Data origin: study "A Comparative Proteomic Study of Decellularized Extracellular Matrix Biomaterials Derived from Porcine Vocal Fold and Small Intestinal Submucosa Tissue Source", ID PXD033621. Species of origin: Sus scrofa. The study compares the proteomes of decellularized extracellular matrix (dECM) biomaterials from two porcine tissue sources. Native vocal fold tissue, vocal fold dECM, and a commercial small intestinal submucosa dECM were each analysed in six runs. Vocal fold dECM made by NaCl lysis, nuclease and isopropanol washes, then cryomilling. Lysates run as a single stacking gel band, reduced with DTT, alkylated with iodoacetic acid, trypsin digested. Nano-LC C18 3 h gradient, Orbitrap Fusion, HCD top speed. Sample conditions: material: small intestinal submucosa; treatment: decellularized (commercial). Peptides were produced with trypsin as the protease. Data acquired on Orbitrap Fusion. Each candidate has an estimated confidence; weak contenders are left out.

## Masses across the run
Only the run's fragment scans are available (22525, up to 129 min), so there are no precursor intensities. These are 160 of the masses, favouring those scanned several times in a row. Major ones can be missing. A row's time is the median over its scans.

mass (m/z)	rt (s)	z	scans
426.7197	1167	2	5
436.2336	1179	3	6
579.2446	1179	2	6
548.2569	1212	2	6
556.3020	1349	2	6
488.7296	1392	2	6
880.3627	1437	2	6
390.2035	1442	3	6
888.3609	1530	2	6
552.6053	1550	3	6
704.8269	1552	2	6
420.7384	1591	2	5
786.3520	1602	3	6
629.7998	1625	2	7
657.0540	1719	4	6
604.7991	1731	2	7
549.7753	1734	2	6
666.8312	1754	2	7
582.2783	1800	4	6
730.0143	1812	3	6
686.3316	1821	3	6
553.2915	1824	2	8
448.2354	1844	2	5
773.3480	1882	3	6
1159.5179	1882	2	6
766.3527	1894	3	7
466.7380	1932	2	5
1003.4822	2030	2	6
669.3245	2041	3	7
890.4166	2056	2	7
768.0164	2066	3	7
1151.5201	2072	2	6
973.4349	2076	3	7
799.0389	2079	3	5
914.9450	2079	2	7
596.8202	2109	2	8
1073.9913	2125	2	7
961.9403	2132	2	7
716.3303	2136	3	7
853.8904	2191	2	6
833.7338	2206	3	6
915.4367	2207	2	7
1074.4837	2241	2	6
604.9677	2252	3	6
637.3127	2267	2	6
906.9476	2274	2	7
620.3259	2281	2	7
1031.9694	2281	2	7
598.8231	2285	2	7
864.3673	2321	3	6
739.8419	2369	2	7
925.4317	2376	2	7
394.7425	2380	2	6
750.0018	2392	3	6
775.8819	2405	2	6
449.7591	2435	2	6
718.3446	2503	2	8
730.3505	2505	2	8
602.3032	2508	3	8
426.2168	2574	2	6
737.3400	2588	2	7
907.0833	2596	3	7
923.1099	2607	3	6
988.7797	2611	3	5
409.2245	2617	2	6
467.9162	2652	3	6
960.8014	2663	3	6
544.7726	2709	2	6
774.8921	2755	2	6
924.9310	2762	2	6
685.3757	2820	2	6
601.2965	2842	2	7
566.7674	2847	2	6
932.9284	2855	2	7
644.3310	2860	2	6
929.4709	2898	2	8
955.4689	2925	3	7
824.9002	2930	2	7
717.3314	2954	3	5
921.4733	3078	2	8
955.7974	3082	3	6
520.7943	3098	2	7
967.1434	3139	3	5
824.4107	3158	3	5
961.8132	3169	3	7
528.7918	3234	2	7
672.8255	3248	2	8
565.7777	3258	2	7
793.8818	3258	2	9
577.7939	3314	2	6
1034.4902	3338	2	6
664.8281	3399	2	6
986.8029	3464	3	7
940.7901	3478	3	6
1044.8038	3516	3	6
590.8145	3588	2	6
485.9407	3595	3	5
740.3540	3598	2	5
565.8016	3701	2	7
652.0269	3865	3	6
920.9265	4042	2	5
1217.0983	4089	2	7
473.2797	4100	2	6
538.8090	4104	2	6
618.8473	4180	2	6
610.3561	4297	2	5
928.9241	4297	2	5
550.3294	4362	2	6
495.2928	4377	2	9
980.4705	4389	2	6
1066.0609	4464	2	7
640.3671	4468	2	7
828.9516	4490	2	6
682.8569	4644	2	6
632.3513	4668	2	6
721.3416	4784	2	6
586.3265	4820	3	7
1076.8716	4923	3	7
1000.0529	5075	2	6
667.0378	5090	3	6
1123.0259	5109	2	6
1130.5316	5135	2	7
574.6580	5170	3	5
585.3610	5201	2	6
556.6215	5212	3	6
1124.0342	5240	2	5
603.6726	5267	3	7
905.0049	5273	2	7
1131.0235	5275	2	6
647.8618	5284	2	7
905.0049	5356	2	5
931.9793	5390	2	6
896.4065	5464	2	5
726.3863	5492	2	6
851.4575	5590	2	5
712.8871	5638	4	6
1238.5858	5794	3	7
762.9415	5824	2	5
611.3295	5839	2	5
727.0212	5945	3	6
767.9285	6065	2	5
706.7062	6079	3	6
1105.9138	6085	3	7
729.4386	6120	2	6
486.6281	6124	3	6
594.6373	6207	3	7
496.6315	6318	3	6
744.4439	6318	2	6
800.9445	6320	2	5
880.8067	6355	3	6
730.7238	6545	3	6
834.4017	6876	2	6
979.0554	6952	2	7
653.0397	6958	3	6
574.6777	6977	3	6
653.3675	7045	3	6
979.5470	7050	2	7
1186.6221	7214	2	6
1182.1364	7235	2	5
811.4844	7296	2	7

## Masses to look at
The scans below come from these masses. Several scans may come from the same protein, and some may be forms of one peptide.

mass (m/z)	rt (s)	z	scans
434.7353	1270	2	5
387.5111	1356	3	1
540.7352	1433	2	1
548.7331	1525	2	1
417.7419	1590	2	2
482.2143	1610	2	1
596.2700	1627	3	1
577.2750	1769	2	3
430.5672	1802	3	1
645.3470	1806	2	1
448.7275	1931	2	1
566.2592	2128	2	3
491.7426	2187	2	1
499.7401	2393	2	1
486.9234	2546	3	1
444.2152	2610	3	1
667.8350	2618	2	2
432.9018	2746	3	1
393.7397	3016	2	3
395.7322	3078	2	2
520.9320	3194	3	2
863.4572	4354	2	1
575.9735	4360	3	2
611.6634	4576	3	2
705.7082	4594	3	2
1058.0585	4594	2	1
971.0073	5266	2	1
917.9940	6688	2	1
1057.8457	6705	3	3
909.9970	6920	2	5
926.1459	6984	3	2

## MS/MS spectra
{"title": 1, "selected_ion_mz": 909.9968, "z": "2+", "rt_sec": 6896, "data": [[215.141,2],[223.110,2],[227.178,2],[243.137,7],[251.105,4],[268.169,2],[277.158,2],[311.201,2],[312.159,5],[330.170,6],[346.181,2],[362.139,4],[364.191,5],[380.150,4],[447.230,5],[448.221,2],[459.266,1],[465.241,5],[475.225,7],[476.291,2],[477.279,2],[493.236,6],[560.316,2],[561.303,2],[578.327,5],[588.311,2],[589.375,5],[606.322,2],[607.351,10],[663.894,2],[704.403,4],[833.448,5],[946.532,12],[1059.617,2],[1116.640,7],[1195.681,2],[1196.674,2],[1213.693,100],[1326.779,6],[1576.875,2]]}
Assignment: LESYLPGILEDITSIR - almost certain
Interpreted peaks:
476.291  y4
589.375  y5
704.403  y6
833.448  y7
946.532  y8
1059.617  y9
1116.640  y10
1213.693  y11
607.351  y11++
1326.779  y12
663.894  y12++
1576.875  y14
243.137  b2
330.170  b3
493.236  b4
606.322  b5
459.266  y4-NH3
1195.681  y11-H2O
1196.674  y11-NH3
312.159  b3-H2O
475.225  b4-H2O
588.311  b5-H2O
215.141  a2
465.241  a4
578.327  a5
223.110  int(SY-CO)
227.178  int(IL)
251.105  int(SY)
268.169  int(LPG)
277.158  int(YL)
346.181  int(SYL-H2O)
362.139  int(ESY-H2O)
364.191  int(SYL)
380.150  int(ESY)

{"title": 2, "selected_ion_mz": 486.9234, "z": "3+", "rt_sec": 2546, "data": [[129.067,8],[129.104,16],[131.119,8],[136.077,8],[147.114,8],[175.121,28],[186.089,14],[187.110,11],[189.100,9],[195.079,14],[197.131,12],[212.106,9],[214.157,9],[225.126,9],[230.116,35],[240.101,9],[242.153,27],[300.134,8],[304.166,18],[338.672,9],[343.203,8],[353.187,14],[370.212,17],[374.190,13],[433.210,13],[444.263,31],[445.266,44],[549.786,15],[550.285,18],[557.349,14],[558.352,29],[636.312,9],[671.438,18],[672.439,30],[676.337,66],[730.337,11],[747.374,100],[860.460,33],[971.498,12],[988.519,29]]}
Assignment: TQLQQIAGK(+58.01)EER - more likely than not
Interpreted peaks:
175.121  y1
304.166  y2
433.210  y3
676.337  y5
338.672  y5++
747.374  y6
374.190  y6++
860.460  y7
988.519  y8
230.116  b2
343.203  b3
971.498  y8-NH3
549.786  y9-H2O++
550.285  y9-NH3++
212.106  b2-H2O
129.067  int(AG)
214.157  int(QL-CO)
242.153  int(QL)
370.212  int(QLQ)

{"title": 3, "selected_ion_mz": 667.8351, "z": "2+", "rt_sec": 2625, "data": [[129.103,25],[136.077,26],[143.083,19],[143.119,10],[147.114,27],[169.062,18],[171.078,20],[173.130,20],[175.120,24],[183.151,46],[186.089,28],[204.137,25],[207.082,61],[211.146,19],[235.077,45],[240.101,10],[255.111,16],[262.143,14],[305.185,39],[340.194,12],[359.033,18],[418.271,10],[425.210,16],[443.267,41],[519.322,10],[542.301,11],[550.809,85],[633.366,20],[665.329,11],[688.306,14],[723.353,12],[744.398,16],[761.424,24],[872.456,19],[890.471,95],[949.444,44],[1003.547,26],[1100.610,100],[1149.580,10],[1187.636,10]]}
Assignment: M(+15.99)SPIEQNTLTGK - almost certain
Interpreted peaks:
147.114  y1
204.137  y2
305.185  y3
418.271  y4
519.322  y5
633.366  y6
761.424  y7
890.471  y8
1003.547  y9
1100.610  y10
550.809  y10++
1187.636  y11
235.077  b2
129.103  y1-H2O
744.398  y7-NH3
872.456  y8-H2O
542.301  y10-NH3++
171.078  b2-CH4SO
207.082  a2
183.151  int(PI-CO)
211.146  int(PI)

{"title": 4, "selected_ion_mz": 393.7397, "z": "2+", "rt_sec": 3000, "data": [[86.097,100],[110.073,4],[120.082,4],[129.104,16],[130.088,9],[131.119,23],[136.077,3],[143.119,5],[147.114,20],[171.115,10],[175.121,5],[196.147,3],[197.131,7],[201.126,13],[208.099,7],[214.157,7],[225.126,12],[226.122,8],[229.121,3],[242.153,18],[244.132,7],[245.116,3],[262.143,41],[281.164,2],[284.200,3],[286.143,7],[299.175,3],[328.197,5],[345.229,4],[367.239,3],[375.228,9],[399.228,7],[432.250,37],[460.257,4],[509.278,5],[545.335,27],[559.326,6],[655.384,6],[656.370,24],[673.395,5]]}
Assignment: IQIGLDK - almost certain
Interpreted peaks:
147.114  y1
262.143  y2
375.228  y3
432.250  y4
545.335  y5
673.395  y6
242.153  b2
129.104  y1-H2O
130.088  y1-NH3
244.132  y2-H2O
245.116  y2-NH3
655.384  y6-H2O
656.370  y6-NH3
328.197  y6-H2O++
225.126  b2-NH3
214.157  a2
143.119  int(IG-CO)
171.115  int(IG)
201.126  int(LD-CO)
229.121  int(LD)
284.200  int(IGL)
286.143  int(GLD)
299.175  int(QIG)
399.228  int(IGLD)
86.097  immonium L/I

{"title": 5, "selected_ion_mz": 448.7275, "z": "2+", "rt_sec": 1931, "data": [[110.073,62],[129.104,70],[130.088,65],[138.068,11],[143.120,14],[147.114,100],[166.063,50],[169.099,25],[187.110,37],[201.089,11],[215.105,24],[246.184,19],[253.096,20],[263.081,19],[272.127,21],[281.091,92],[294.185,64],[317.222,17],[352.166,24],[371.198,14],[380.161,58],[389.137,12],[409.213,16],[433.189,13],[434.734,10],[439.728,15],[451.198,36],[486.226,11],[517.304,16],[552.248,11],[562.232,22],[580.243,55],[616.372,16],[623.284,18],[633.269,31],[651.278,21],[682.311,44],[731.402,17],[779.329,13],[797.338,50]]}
Assignment: (+27.99)-HDVAEAVK - highly likely
Interpreted peaks:
147.114  y1
246.184  y2
317.222  y3
517.304  y5
616.372  y6
731.402  y7
166.063  b1
281.091  b2
380.161  b3
451.198  b4
580.243  b5
651.278  b6
129.104  y1-H2O
130.088  y1-NH3
263.081  b2-H2O
433.189  b4-H2O
562.232  b5-H2O
633.269  b6-H2O
138.068  a1
253.096  a2
352.166  a3
552.248  a5
623.284  a6
439.728  prec-H2O++
187.110  int(DV-CO)
201.089  int(AE)
215.105  int(DV)
272.127  int(AEA)
371.198  int(VAEA)
110.073  immonium H

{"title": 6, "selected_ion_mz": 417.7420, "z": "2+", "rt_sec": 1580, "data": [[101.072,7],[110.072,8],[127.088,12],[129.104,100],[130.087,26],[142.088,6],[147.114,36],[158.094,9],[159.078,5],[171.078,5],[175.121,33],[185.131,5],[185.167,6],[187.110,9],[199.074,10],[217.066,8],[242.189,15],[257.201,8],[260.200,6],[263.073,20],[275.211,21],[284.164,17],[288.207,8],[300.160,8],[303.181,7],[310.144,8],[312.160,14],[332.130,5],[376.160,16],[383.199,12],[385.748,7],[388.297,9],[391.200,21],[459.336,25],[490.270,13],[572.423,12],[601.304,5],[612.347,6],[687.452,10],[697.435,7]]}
Assignment: M(+15.99)DLALKK - almost certain
Interpreted peaks:
147.114  y1
275.211  y2
388.297  y3
459.336  y4
572.423  y5
687.452  y6
263.073  b2
376.160  b3
129.104  y1-H2O
130.087  y1-NH3
257.201  y2-H2O
199.074  b2-CH4SO
312.160  b3-CH4SO
383.199  b4-CH4SO
385.748  prec-CH4SO++
300.160  int(DLA)

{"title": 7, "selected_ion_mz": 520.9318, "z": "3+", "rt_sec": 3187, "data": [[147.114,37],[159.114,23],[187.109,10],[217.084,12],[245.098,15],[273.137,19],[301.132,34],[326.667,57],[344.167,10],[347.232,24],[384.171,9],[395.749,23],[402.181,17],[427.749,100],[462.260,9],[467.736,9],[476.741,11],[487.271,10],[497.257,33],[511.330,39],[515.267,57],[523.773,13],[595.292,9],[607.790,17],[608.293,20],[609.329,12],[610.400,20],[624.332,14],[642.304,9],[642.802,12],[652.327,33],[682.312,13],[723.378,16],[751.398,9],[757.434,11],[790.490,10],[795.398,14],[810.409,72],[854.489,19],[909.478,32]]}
Assignment: HYTIHVSNFDSLK - almost certain
Interpreted peaks:
147.114  y1
347.232  y3
462.260  y4
609.329  y5
723.378  y6
810.409  y7
909.478  y8
523.773  y9++
301.132  b2
402.181  b3
515.267  b4
652.327  b5
326.667  b5++
751.398  b6
476.741  b8++
607.790  b10++
384.171  b3-H2O
497.257  b4-H2O
467.736  b8-H2O++
642.304  b11-H2O++
273.137  a2
487.271  a4
624.332  a5
608.293  b10++ isotope
642.802  b11-H2O++ isotope
Looks chimeric with: SVPM(+15.99)VPPGIK [z=2] - b2 187.109, y5 511.330, y6 610.400, y7 757.434, y8 854.489

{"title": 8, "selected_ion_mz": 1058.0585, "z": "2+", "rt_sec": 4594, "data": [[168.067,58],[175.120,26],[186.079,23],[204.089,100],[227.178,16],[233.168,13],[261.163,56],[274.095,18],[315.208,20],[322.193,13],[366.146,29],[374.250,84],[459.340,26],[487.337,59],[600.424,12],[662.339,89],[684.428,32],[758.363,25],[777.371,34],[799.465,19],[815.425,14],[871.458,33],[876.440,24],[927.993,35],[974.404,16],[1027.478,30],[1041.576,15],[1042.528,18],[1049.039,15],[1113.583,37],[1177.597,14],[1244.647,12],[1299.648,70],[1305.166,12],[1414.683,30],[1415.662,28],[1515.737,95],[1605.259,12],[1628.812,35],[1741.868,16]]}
Assignment: FLILITDGEAQDDVRNPAK - almost certain
Interpreted peaks:
315.208  y3
684.428  y6
799.465  y7
1113.583  y10
1299.648  y12
1414.683  y13
1515.737  y14
758.363  y14++
1628.812  y15
871.458  y16++
927.993  y17++
261.163  b2
374.250  b3
487.337  b4
600.424  b5
233.168  a2
459.340  a4
227.178  int(LI)

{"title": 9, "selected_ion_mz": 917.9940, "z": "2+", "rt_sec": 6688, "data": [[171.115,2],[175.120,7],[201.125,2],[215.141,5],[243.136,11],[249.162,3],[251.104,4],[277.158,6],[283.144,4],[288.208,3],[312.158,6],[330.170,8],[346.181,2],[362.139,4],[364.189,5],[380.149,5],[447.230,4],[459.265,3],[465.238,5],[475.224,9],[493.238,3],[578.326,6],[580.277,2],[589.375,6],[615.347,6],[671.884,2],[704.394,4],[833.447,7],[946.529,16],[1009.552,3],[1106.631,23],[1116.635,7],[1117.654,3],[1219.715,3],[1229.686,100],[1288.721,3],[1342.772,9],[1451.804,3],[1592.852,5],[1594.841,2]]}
Compared with scan 1, this peptide measures about 15.99 Da heavier. Shared peaks include scan 1's b2, b3, b4, y5, y6, y7, y8 and y10. Shifted by that mass, divided by the ion's charge: that scan's y11 to 1229.686, y11++ to 615.347, y12 to 1342.772, y12++ to 671.884, y14 to 1592.852.
Assignment: LESYLP(+15.99)GILEDITSIR - highly likely
Interpreted peaks:
175.120  y1
288.208  y2
589.375  y5
704.394  y6
833.447  y7
946.529  y8
1116.635  y10
1229.686  y11
615.347  y11++
1342.772  y12
671.884  y12++
1592.852  y14
243.136  b2
330.170  b3
493.238  b4
459.265  y4-NH3
312.158  b3-H2O
475.224  b4-H2O
215.141  a2
465.238  a4
171.115  int(GI)
201.125  int(SI)
249.162  int(YL-CO)
251.104  int(SY)
277.158  int(YL)
346.181  int(SYL-H2O)
362.139  int(ESY-H2O)
364.189  int(SYL)
380.149  int(ESY)
447.230  int(YLP(+15.99)G)

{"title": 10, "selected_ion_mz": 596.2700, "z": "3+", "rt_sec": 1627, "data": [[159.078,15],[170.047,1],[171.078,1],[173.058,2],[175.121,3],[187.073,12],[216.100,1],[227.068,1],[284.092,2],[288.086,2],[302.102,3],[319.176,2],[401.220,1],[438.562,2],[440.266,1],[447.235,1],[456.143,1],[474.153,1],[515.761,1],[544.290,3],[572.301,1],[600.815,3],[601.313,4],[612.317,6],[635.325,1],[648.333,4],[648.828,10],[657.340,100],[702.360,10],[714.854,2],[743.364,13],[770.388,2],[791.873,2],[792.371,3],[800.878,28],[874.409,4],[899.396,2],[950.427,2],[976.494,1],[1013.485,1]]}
Assignment: GEDGDP(+15.99)GIRGDTGPQGSR - highly likely
Interpreted peaks:
175.121  y1
319.176  y3
447.235  y4
544.290  y5
601.313  y6
702.360  y7
874.409  y9
515.761  y10++
572.301  y11++
600.815  y12++
657.340  y13++
714.854  y14++
743.364  y15++
800.878  y16++
187.073  b2
302.102  b3
474.153  b5
1013.485  y10-NH3
648.333  y13-H2O++
648.828  y13-NH3++
791.873  y16-H2O++
792.371  y16-NH3++
284.092  b3-H2O
456.143  b5-H2O
159.078  a2
171.078  int(P(+15.99)G)
173.058  int(DG)
288.086  int(DGD)
440.266  int(P(+15.99)GIR)
612.317  int(P(+15.99)GIRGD)

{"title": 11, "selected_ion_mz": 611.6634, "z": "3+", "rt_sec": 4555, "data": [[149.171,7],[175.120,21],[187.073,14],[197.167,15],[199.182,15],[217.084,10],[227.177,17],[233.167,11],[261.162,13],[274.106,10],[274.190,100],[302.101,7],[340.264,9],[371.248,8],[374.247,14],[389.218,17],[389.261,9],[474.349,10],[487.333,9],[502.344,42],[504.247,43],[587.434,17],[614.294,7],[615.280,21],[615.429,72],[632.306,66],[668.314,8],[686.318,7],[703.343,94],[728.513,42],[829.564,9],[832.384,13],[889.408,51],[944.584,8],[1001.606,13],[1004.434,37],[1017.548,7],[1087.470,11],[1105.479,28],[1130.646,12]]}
Assignment: KFLILITDGEAQDDVR - almost certain
Interpreted peaks:
175.120  y1
274.190  y2
389.218  y3
504.247  y4
632.306  y5
703.343  y6
832.384  y7
889.408  y8
1004.434  y9
1105.479  y10
389.261  b3
502.344  b4
615.429  b5
728.513  b6
829.564  b7
944.584  b8
1001.606  b9
1130.646  b10
614.294  y5-H2O
615.280  y5-NH3
686.318  y6-NH3
1087.470  y10-H2O
371.248  b3-H2O
474.349  a4
587.434  a5
187.073  int(GE)
199.182  int(LI-CO)
217.084  int(TD)
227.177  int(LI)
233.167  int(FL-CO)
261.162  int(FL)
274.106  int(TDG)
302.101  int(DGE)
340.264  int(LIL)
374.247  int(FLI)
487.333  int(FLIL)

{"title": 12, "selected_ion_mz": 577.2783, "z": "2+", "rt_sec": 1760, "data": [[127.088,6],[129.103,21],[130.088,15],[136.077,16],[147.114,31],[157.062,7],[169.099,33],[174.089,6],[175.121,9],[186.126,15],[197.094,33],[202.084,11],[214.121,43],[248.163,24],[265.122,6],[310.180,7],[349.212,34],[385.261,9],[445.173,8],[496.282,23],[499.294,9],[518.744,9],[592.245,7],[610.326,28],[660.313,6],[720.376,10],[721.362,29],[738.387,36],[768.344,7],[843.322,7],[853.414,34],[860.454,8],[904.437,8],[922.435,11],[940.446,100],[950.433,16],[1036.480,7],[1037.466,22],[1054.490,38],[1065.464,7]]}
Assignment: VNSDQNFTTK - almost certain
Interpreted peaks:
147.114  y1
248.163  y2
349.212  y3
496.282  y4
610.326  y5
738.387  y6
853.414  y7
940.446  y8
1054.490  y9
214.121  b2
129.103  y1-H2O
130.088  y1-NH3
720.376  y6-H2O
721.362  y6-NH3
922.435  y8-H2O
1036.480  y9-H2O
1037.466  y9-NH3
518.744  y9-H2O++
197.094  b2-NH3
186.126  a2
174.089  int(NS-CO)
202.084  int(NS)
445.173  int(NSDQ)

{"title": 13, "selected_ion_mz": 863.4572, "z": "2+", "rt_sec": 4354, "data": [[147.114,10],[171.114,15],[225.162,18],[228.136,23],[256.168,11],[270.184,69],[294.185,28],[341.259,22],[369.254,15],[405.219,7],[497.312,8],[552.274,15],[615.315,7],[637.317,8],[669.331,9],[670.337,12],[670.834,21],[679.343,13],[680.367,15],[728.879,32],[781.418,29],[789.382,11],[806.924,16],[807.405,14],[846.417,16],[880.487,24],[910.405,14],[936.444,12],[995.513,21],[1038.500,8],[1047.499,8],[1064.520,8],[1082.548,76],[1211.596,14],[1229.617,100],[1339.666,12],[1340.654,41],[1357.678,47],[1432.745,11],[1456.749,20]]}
Assignment: IGVVQFSDVTKEEFK - almost certain
Interpreted peaks:
147.114  y1
294.185  y2
552.274  y4
680.367  y5
781.418  y6
880.487  y7
995.513  y8
1082.548  y9
1229.617  y10
615.315  y10++
1357.678  y11
679.343  y11++
1456.749  y12
728.879  y12++
806.924  y14++
171.114  b2
270.184  b3
369.254  b4
497.312  b5
1432.745  b13
405.219  y3-H2O
1339.666  y11-H2O
1340.654  y11-NH3
670.337  y11-H2O++
670.834  y11-NH3++
341.259  a4
228.136  int(VQ)
256.168  int(GVV)

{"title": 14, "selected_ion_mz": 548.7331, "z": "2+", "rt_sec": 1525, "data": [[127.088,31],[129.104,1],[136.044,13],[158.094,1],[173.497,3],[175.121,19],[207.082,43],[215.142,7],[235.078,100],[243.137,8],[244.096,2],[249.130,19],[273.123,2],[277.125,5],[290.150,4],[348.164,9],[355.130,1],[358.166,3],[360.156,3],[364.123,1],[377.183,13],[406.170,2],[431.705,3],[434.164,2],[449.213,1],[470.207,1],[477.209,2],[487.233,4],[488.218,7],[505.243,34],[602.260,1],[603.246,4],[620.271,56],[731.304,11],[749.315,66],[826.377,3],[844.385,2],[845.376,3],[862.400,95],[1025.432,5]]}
Assignment: AM(+31.99)LEDQSDR - highly likely
Interpreted peaks:
175.121  y1
290.150  y2
377.183  y3
505.243  y4
620.271  y5
749.315  y6
862.400  y7
431.705  y7++
1025.432  y8
235.078  b2
348.164  b3
477.209  b4
158.094  y1-NH3
273.123  y2-NH3
360.156  y3-NH3
487.233  y4-H2O
488.218  y4-NH3
602.260  y5-H2O
603.246  y5-NH3
731.304  y6-H2O
844.385  y7-H2O
845.376  y7-NH3
207.082  a2
449.213  a4
215.142  int(LE-CO)
243.137  int(LE)
244.096  int(DQ)
249.130  int(M(+31.99)L-CO)
277.125  int(M(+31.99)L)
358.166  int(LED)
406.170  int(M(+31.99)LE)

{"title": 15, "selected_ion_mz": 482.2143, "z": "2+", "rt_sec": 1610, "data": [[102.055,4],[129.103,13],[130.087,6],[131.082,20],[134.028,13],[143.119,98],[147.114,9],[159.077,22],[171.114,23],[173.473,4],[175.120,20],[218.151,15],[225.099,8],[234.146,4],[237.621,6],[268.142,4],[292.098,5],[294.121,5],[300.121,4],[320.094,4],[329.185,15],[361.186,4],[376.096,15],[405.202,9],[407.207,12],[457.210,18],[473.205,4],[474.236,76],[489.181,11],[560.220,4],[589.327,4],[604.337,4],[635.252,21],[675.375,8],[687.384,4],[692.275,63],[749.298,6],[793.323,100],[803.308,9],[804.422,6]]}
Assignment: GITGC(+58.01)P(+15.99)GER - highly likely
Interpreted peaks:
175.120  y1
361.186  y3
474.236  y4
237.621  y4++
635.252  y5
692.275  y6
793.323  y7
171.114  b2
329.185  b4
457.210  y4-NH3
143.119  a2
131.082  int(TG-CO)
159.077  int(TG)
300.121  int(P(+15.99)GE)
320.094  int(TGC(+58.01))
102.055  immonium E

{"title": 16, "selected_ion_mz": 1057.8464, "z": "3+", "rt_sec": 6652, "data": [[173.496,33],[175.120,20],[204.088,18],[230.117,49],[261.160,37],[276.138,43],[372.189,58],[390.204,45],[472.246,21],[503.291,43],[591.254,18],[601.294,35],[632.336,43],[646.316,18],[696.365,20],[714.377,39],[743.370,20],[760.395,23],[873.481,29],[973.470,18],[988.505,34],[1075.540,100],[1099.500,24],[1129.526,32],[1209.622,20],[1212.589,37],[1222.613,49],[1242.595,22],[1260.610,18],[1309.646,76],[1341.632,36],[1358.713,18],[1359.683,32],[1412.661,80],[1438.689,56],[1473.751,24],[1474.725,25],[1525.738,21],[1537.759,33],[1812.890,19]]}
Assignment: TQLEEISGDSSLVFQVESFSDLQEIENK - almost certain
Interpreted peaks:
261.160  y2
390.204  y3
503.291  y4
632.336  y5
760.395  y6
873.481  y7
988.505  y8
1075.540  y9
1222.613  y10
1309.646  y11
1438.689  y12
1537.759  y13
1812.890  y15
230.117  b2
472.246  b4
601.294  b5
714.377  b6
973.470  b9
1260.610  b12
1359.683  b13
372.189  y3-H2O
743.370  y6-NH3
646.316  y11-H2O++
696.365  b6-H2O
1129.526  b11-H2O
1242.595  b12-H2O
276.138  int(FQ)

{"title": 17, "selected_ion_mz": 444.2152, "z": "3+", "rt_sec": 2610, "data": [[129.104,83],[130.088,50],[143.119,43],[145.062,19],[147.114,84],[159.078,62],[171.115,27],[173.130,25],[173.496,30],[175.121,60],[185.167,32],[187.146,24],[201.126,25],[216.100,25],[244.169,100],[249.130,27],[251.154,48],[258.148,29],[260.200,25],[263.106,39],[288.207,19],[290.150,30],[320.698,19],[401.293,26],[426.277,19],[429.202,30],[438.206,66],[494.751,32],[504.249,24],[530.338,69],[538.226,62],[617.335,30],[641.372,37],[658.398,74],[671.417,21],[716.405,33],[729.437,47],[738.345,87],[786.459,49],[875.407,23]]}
Assignment: NEVLHSIC(+58.01)TEK - almost certain
Interpreted peaks:
147.114  y1
538.226  y4
738.345  y6
875.407  y7
438.206  y7++
494.751  y8++
129.104  y1-H2O
130.088  y1-NH3
258.148  y2-H2O
429.202  y7-H2O++
216.100  a2
Looks chimeric with: TGAQELLR [z=2] - b2 159.078, y1 175.121, y2 288.207, y3 401.293, y4 530.338, y5 658.398, y6 729.437, y7 786.459

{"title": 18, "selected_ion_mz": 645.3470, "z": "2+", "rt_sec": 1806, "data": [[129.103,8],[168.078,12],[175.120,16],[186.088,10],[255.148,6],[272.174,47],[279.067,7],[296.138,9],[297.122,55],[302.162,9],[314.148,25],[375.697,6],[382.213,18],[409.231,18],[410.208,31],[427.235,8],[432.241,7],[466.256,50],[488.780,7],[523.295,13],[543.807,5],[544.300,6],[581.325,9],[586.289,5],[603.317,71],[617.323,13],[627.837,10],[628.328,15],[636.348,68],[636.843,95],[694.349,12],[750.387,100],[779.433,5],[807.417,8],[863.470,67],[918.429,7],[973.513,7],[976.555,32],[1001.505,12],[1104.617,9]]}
Assignment: QGQLLFHGHPR - almost certain
Interpreted peaks:
175.120  y1
272.174  y2
409.231  y3
466.256  y4
603.317  y5
302.162  y5++
750.387  y6
375.697  y6++
863.470  y7
432.241  y7++
976.555  y8
488.780  y8++
1104.617  y9
581.325  y10++
186.088  b2
314.148  b3
427.235  b4
255.148  y2-NH3
586.289  y5-NH3
544.300  y9-NH3++
168.078  b2-H2O
296.138  b3-H2O
297.122  b3-NH3
410.208  b4-NH3
523.295  b5-NH3
807.417  b7-NH3
1001.505  b9-NH3
636.348  prec-H2O++
636.843  prec-NH3++

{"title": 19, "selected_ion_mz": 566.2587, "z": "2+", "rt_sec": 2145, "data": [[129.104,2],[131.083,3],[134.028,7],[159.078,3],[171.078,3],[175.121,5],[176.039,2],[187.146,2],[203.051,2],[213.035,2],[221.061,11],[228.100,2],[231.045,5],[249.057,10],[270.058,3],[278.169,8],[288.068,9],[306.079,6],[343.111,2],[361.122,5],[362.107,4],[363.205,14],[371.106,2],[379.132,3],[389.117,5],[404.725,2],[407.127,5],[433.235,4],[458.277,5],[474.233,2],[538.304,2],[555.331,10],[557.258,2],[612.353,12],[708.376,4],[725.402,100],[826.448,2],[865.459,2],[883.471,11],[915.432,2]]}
Assignment: C(+58.01)SGTP(+15.99)GPP(+15.99)GIR - more likely than not
Interpreted peaks:
175.121  y1
458.277  y4
555.331  y5
278.169  y5++
612.353  y6
725.402  y7
363.205  y7++
826.448  y8
883.471  y9
249.057  b2
306.079  b3
407.127  b4
538.304  y5-NH3
708.376  y7-NH3
404.725  y8-H2O++
865.459  y9-H2O
433.235  y9-H2O++
231.045  b2-H2O
288.068  b3-H2O
389.117  b4-H2O
134.028  a1
221.061  a2
379.132  a4
557.258  prec-H2O++
131.083  int(GT-CO)
159.078  int(GT)
171.078  int(P(+15.99)G)

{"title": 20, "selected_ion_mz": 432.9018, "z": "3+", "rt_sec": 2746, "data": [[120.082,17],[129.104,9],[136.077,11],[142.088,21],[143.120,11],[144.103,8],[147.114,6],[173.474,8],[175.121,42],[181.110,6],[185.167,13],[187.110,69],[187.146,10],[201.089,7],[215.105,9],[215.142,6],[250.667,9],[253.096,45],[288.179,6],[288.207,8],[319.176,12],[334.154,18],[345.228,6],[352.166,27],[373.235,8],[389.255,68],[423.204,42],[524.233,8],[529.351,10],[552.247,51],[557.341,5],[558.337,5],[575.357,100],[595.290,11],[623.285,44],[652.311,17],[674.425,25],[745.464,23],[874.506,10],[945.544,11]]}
Assignment: HDVAEAVK(+58.01)TLR - more likely than not
Interpreted peaks:
175.121  y1
288.207  y2
389.255  y3
575.357  y4
288.179  y4++
674.425  y5
745.464  y6
373.235  y6++
874.506  y7
945.544  y8
253.096  b2
352.166  b3
423.204  b4
552.247  b5
623.285  b6
557.341  y4-H2O
334.154  b3-H2O
595.290  a6
187.110  int(DV-CO)
187.146  int(TL-CO)
201.089  int(AE)
215.105  int(DV)
215.142  int(TL)

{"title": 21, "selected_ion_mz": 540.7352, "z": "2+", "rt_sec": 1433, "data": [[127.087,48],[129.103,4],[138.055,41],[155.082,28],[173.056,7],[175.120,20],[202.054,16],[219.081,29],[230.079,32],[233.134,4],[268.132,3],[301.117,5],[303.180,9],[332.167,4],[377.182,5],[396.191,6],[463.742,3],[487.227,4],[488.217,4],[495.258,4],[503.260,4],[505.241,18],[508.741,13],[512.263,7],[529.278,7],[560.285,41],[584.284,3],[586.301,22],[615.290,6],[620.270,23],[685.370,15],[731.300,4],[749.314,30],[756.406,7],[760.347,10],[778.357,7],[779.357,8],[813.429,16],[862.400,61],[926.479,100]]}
Relative to scan 14, the neutral mass is about 16.00 Da lighter. Shared peaks include scan 14's y1, y3, y4, y5, y6 and y7. Moved by the same mass: scan 14's b2 to 219.081, b3 to 332.167.
Assignment: AM(+15.99)LEDQSDR - almost certain
Interpreted peaks:
175.120  y1
377.182  y3
505.241  y4
620.270  y5
749.314  y6
862.400  y7
219.081  b2
332.167  b3
487.227  y4-H2O
488.217  y4-NH3
731.300  y6-H2O
155.082  b2-CH4SO
508.741  prec-CH4SO++

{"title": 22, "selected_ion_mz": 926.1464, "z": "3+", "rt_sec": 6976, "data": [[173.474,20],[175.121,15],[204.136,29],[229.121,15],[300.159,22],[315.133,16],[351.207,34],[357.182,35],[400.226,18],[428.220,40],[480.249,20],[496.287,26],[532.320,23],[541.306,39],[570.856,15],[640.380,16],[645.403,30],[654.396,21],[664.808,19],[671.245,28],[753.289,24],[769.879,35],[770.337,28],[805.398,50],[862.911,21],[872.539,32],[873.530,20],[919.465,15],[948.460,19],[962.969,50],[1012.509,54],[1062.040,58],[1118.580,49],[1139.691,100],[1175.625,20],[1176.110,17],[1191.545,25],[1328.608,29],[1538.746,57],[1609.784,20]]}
Assignment: AGLDALLVVSLN(+0.98)APIHNEFSSFEFGK - almost certain
Interpreted peaks:
204.136  y2
351.207  y3
480.249  y4
948.460  y8
1191.545  y10
1328.608  y11
664.808  y11++
1538.746  y13
769.879  y13++
1609.784  y14
805.398  y14++
862.911  y15++
962.969  y17++
1012.509  y18++
1062.040  y19++
1118.580  y20++
357.182  b4
428.220  b5
541.306  b6
654.396  b7
400.226  a5
229.121  int(LD)
300.159  int(LDA)

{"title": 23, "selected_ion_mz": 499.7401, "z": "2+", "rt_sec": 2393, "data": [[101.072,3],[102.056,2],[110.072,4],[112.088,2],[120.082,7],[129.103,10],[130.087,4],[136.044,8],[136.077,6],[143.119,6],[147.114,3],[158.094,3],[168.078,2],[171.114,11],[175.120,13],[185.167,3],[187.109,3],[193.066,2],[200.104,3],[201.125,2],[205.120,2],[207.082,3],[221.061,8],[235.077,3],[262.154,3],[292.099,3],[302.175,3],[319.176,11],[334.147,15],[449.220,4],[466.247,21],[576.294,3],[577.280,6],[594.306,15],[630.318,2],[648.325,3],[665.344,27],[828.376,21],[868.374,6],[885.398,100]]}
Assignment: IGM(+31.99)AQFGSR - highly likely
Interpreted peaks:
175.120  y1
262.154  y2
319.176  y3
466.247  y4
594.306  y5
665.344  y6
828.376  y7
885.398  y8
171.114  b2
334.147  b3
158.094  y1-NH3
449.220  y4-NH3
576.294  y5-H2O
577.280  y5-NH3
868.374  y8-NH3
143.119  a2
193.066  int(GM(+31.99)-CO)
200.104  int(AQ)
207.082  int(M(+31.99)A-CO)
221.061  int(GM(+31.99))
235.077  int(M(+31.99)A)
292.099  int(GM(+31.99)A)
101.072  immonium Q
112.088  immonium R-NH3
120.082  immonium F

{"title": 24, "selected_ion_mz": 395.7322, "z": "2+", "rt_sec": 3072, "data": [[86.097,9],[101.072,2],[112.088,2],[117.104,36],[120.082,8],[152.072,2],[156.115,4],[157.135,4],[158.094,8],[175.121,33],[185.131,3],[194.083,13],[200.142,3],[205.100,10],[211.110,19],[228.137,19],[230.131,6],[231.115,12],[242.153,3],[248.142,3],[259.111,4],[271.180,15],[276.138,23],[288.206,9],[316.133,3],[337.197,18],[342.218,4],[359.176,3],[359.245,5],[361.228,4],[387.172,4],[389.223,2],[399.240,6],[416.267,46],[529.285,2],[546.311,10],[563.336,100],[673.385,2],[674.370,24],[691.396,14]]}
Assignment: VQFGALR - almost certain
Interpreted peaks:
175.121  y1
288.206  y2
359.245  y3
416.267  y4
563.336  y5
691.396  y6
228.137  b2
158.094  y1-NH3
271.180  y2-NH3
342.218  y3-NH3
399.240  y4-NH3
546.311  y5-NH3
674.370  y6-NH3
211.110  b2-NH3
200.142  a2
157.135  int(AL-CO)
185.131  int(AL)
205.100  int(FG)
242.153  int(GAL)
248.142  int(QF-CO)
276.138  int(QF)
389.223  int(FGAL)
86.097  immonium L/I
101.072  immonium Q
112.088  immonium R-NH3
120.082  immonium F

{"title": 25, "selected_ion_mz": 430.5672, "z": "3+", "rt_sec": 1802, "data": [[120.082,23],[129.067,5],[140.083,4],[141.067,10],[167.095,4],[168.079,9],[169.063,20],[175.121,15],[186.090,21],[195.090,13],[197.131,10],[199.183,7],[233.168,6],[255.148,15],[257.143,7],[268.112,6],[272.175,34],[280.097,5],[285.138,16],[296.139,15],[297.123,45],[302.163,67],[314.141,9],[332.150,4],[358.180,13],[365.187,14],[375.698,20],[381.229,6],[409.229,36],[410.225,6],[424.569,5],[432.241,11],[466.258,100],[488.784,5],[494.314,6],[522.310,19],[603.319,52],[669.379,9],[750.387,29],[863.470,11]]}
Same neutral mass as scan 18, at another charge and at about the same time. Shared peaks include that scan's y4, y5, y5++, y6, y6++, y7, y7++ and y8++.
Assignment: QGQLLFHGHPR - almost certain
Interpreted peaks:
175.121  y1
272.175  y2
466.258  y4
603.319  y5
302.163  y5++
750.387  y6
375.698  y6++
863.470  y7
432.241  y7++
488.784  y8++
186.090  b2
255.148  y2-NH3
168.079  b2-H2O
169.063  b2-NH3
296.139  b3-H2O
297.123  b3-NH3
522.310  b5-H2O
669.379  b6-H2O
424.569  prec-H2O+++
167.095  int(HG-CO)
195.090  int(HG)
257.143  int(FH-CO)
285.138  int(FH)
332.150  int(HGH)
120.082  immonium F

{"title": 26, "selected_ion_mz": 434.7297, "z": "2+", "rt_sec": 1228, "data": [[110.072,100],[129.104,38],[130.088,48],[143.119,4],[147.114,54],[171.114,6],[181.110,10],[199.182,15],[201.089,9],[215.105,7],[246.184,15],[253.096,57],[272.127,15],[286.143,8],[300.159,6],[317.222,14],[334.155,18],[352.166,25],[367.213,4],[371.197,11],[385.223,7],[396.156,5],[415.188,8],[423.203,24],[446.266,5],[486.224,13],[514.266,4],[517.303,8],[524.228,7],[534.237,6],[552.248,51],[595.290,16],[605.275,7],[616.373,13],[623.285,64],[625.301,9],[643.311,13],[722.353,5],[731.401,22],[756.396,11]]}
Compared with scan 5, this peptide measures about 28.00 Da lighter. Recurring here: scan 5's y1, y2, y3, y5, y6 and y7. Moved by the same mass: scan 5's b2 to 253.096, b3 to 352.166, b4 to 423.203, b5 to 552.248, b6 to 623.285.
Assignment: HDVAEAVK - almost certain
Interpreted peaks:
147.114  y1
246.184  y2
317.222  y3
446.266  y4
517.303  y5
616.373  y6
731.401  y7
253.096  b2
352.166  b3
423.203  b4
552.248  b5
623.285  b6
722.353  b7
129.104  y1-H2O
130.088  y1-NH3
334.155  b3-H2O
534.237  b5-H2O
605.275  b6-H2O
595.290  a6
143.119  int(VA-CO)
171.114  int(VA)
201.089  int(AE)
215.105  int(DV)
272.127  int(AEA)
286.143  int(DVA)
300.159  int(VAE)
371.197  int(VAEA)
415.188  int(DVAE)
110.072  immonium H

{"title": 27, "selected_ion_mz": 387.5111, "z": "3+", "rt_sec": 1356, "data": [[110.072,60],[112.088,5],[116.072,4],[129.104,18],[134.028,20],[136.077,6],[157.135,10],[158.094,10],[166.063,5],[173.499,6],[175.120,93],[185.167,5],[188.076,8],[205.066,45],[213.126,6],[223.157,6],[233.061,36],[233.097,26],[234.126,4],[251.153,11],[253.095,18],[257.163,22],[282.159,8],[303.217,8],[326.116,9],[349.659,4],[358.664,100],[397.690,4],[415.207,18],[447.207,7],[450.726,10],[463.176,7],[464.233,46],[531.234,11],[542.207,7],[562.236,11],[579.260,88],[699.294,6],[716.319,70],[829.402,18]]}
Assignment: VC(+58.01)ALHDC(+58.01)KR - almost certain
Interpreted peaks:
175.120  y1
303.217  y2
464.233  y3
579.260  y4
716.319  y5
358.664  y5++
829.402  y6
415.207  y6++
450.726  y7++
531.234  y8++
158.094  y1-NH3
447.207  y3-NH3
562.236  y4-NH3
699.294  y5-NH3
349.659  y5-H2O++
233.097  a2
205.066  int(C(+58.01)A-CO)
223.157  int(LH-CO)
233.061  int(C(+58.01)A)
251.153  int(LH)
253.095  int(HD)
542.207  int(HDC(+58.01)K)
110.072  immonium H
112.088  immonium R-NH3

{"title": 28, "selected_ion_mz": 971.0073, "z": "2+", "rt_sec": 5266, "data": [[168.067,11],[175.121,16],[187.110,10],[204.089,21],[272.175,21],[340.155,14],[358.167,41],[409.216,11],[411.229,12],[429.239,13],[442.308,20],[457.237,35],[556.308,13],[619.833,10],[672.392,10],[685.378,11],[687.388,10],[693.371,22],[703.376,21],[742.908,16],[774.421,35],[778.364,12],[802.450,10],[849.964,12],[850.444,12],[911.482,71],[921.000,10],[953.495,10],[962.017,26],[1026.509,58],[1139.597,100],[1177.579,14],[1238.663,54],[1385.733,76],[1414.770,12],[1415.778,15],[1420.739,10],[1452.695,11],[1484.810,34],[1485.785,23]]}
Assignment: ELDVVFVLDHSSSIQPR - almost certain
Interpreted peaks:
175.121  y1
272.175  y2
687.388  y6
774.421  y7
911.482  y8
1026.509  y9
1139.597  y10
1238.663  y11
619.833  y11++
1385.733  y12
693.371  y12++
1484.810  y13
742.908  y13++
849.964  y15++
358.167  b3
457.237  b4
556.308  b5
703.376  b6
802.450  b7
340.155  b3-H2O
429.239  a4
962.017  prec-H2O++

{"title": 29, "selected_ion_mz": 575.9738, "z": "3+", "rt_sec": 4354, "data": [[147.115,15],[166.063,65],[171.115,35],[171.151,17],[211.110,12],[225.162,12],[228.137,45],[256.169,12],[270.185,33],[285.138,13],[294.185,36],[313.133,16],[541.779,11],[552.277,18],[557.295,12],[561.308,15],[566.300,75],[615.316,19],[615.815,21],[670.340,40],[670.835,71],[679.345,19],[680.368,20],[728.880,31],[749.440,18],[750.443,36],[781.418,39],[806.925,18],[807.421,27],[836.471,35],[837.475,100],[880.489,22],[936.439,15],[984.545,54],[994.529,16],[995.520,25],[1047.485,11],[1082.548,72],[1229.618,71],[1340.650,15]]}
The same neutral mass as scan 13, in a different charge state and at about the same time. Recurring here: scan 13's y7, y8, y9, y10, y10++, y11++, y12++ and y14++.
Assignment: IGVVQFSDVTKEEFK - almost certain
Interpreted peaks:
147.115  y1
294.185  y2
552.277  y4
680.368  y5
781.418  y6
880.489  y7
995.520  y8
1082.548  y9
541.779  y9++
1229.618  y10
615.316  y10++
679.345  y11++
728.880  y12++
806.925  y14++
171.115  b2
270.185  b3
1340.650  y11-NH3
670.340  y11-H2O++
670.835  y11-NH3++
228.137  int(VQ)
256.169  int(GVV)
615.815  y10++ isotope
807.421  y14++ isotope

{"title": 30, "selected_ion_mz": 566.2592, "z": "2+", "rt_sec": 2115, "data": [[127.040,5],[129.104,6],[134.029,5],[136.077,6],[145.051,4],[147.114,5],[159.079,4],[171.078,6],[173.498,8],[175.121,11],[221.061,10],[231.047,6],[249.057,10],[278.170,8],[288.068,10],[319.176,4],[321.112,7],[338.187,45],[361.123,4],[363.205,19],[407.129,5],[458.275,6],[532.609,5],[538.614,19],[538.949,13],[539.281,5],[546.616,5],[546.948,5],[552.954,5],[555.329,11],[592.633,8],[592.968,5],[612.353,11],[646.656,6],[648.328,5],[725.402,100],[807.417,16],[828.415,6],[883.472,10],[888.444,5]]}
Assignment: C(+58.01)SGTP(+15.99)GPP(+15.99)GIR - more likely than not
Interpreted peaks:
175.121  y1
458.275  y4
555.329  y5
278.170  y5++
612.353  y6
725.402  y7
363.205  y7++
883.472  y9
249.057  b2
407.129  b4
231.047  b2-H2O
288.068  b3-H2O
134.029  a1
221.061  a2
159.079  int(GT)
171.078  int(P(+15.99)G)

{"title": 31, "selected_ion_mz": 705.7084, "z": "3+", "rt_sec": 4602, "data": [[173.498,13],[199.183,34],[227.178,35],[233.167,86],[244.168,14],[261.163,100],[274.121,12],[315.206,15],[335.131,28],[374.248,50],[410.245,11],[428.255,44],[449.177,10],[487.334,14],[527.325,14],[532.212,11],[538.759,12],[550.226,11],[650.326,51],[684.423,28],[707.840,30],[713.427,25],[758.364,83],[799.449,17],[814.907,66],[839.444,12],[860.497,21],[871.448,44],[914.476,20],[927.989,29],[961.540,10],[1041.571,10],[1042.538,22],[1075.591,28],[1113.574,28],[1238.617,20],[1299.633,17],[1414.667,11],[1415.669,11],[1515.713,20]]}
Same neutral mass as scan 8, in a different charge state and at about the same time. The peaks in common include scan 8's y7, y10, y12, y13, y14, y14++, y16++ and y17++.
Assignment: FLILITDGEAQDDVRNPAK - almost certain
Interpreted peaks:
315.206  y3
684.423  y6
799.449  y7
914.476  y8
1042.538  y9
1113.574  y10
1299.633  y12
650.326  y12++
1414.667  y13
707.840  y13++
1515.713  y14
758.364  y14++
814.907  y15++
871.448  y16++
927.989  y17++
261.163  b2
374.248  b3
487.334  b4
233.167  a2
199.183  int(LI-CO)
227.178  int(LI)
1415.669  y13 isotope

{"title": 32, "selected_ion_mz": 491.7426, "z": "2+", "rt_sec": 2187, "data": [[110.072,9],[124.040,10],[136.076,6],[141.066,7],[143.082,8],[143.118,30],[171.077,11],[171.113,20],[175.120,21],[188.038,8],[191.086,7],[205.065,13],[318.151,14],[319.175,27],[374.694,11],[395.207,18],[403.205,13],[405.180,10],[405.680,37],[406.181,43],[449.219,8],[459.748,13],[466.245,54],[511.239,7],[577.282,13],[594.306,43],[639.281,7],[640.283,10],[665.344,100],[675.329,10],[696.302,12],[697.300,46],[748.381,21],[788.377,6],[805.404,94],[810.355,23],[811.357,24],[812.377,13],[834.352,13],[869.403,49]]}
Relative to scan 23, this peptide measures about 16.00 Da lighter. Shared peaks include that scan's b2, y1, y3, y4, y5 and y6. Moved by the same mass: that scan's b3 to 318.151, y7 to 812.377, y8 to 869.403.
Assignment: IGM(+15.99)AQFGSR - almost certain
Interpreted peaks:
175.120  y1
319.175  y3
466.245  y4
594.306  y5
665.344  y6
812.377  y7
869.403  y8
171.113  b2
318.151  b3
449.219  y4-NH3
577.282  y5-NH3
748.381  y7-CH4SO
805.404  y8-CH4SO
143.118  a2
459.748  prec-CH4SO++
205.065  int(GM(+15.99))

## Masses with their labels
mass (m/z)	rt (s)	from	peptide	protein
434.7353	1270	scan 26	HDVAEAVK	COL6A5
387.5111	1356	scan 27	VC(+58.01)ALHDC(+58.01)KR	COL6A5
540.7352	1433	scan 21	AM(+15.99)LEDQSDR	COL6A5
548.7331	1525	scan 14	AM(+31.99)LEDQSDR	COL6A5
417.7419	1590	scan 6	M(+15.99)DLALKK	COL6A5
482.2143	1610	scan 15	GITGC(+58.01)P(+15.99)GER	COL6A5
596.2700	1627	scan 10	GEDGDP(+15.99)GIRGDTGPQGSR	COL6A5
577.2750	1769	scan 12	VNSDQNFTTK	COL6A5
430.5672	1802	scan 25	QGQLLFHGHPR	COL6A5
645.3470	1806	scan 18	QGQLLFHGHPR	COL6A5
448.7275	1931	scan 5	(+27.99)-HDVAEAVK	COL6A5
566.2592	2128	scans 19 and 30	C(+58.01)SGTP(+15.99)GPP(+15.99)GIR (uncertain)	COL6A5, if the peptide is right
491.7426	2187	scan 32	IGM(+15.99)AQFGSR	COL6A5
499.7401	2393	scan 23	IGM(+31.99)AQFGSR	COL6A5
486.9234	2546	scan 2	TQLQQIAGK(+58.01)EER (uncertain)	COL6A5, if the peptide is right
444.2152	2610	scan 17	NEVLHSIC(+58.01)TEK	COL6A5
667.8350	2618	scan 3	M(+15.99)SPIEQNTLTGK	COL6A5
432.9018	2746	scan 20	HDVAEAVK(+58.01)TLR (uncertain)	COL6A5, if the peptide is right
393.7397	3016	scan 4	IQIGLDK	COL6A5
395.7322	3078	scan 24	VQFGALR	COL6A5
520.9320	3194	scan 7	HYTIHVSNFDSLK	COL6A5
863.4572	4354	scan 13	IGVVQFSDVTKEEFK	COL6A5
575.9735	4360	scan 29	IGVVQFSDVTKEEFK	COL6A5
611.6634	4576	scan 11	KFLILITDGEAQDDVR	COL6A5
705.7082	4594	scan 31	FLILITDGEAQDDVRNPAK	COL6A5
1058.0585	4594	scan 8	FLILITDGEAQDDVRNPAK	COL6A5
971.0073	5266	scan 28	ELDVVFVLDHSSSIQPR	COL6A5
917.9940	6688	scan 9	LESYLP(+15.99)GILEDITSIR	COL6A5
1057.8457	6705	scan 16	TQLEEISGDSSLVFQVESFSDLQEIENK	COL6A5
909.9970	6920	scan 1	LESYLPGILEDITSIR	COL6A5
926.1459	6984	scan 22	AGLDALLVVSLN(+0.98)APIHNEFSSFEFGK	COL6A5

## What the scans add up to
- Scans 1, 3, 4, 5, 6, 7, 8, 9, 10, 11, 12, 13, 14, 15, 16, 17, 18, 21, 22, 23, 24, 25, 26, 27, 28, 29, 31 and 32: 21 peptides of Collagen alpha-5(VI) chain (COL6A5, A0A8D1H7U8). These scans cover residues 605-615, 653-659, 662-676, 693-704, 725-744, 764-791, 796-804, 807-823, 846-852, 962-974, 1037-1045, 1077-1083, 1114-1121, 1199-1225, 1243-1252, 1311-1319, 1323-1348 and 1415-1441 of its 2593 residues. Scans 2, 19, 20 and 30 may belong here too.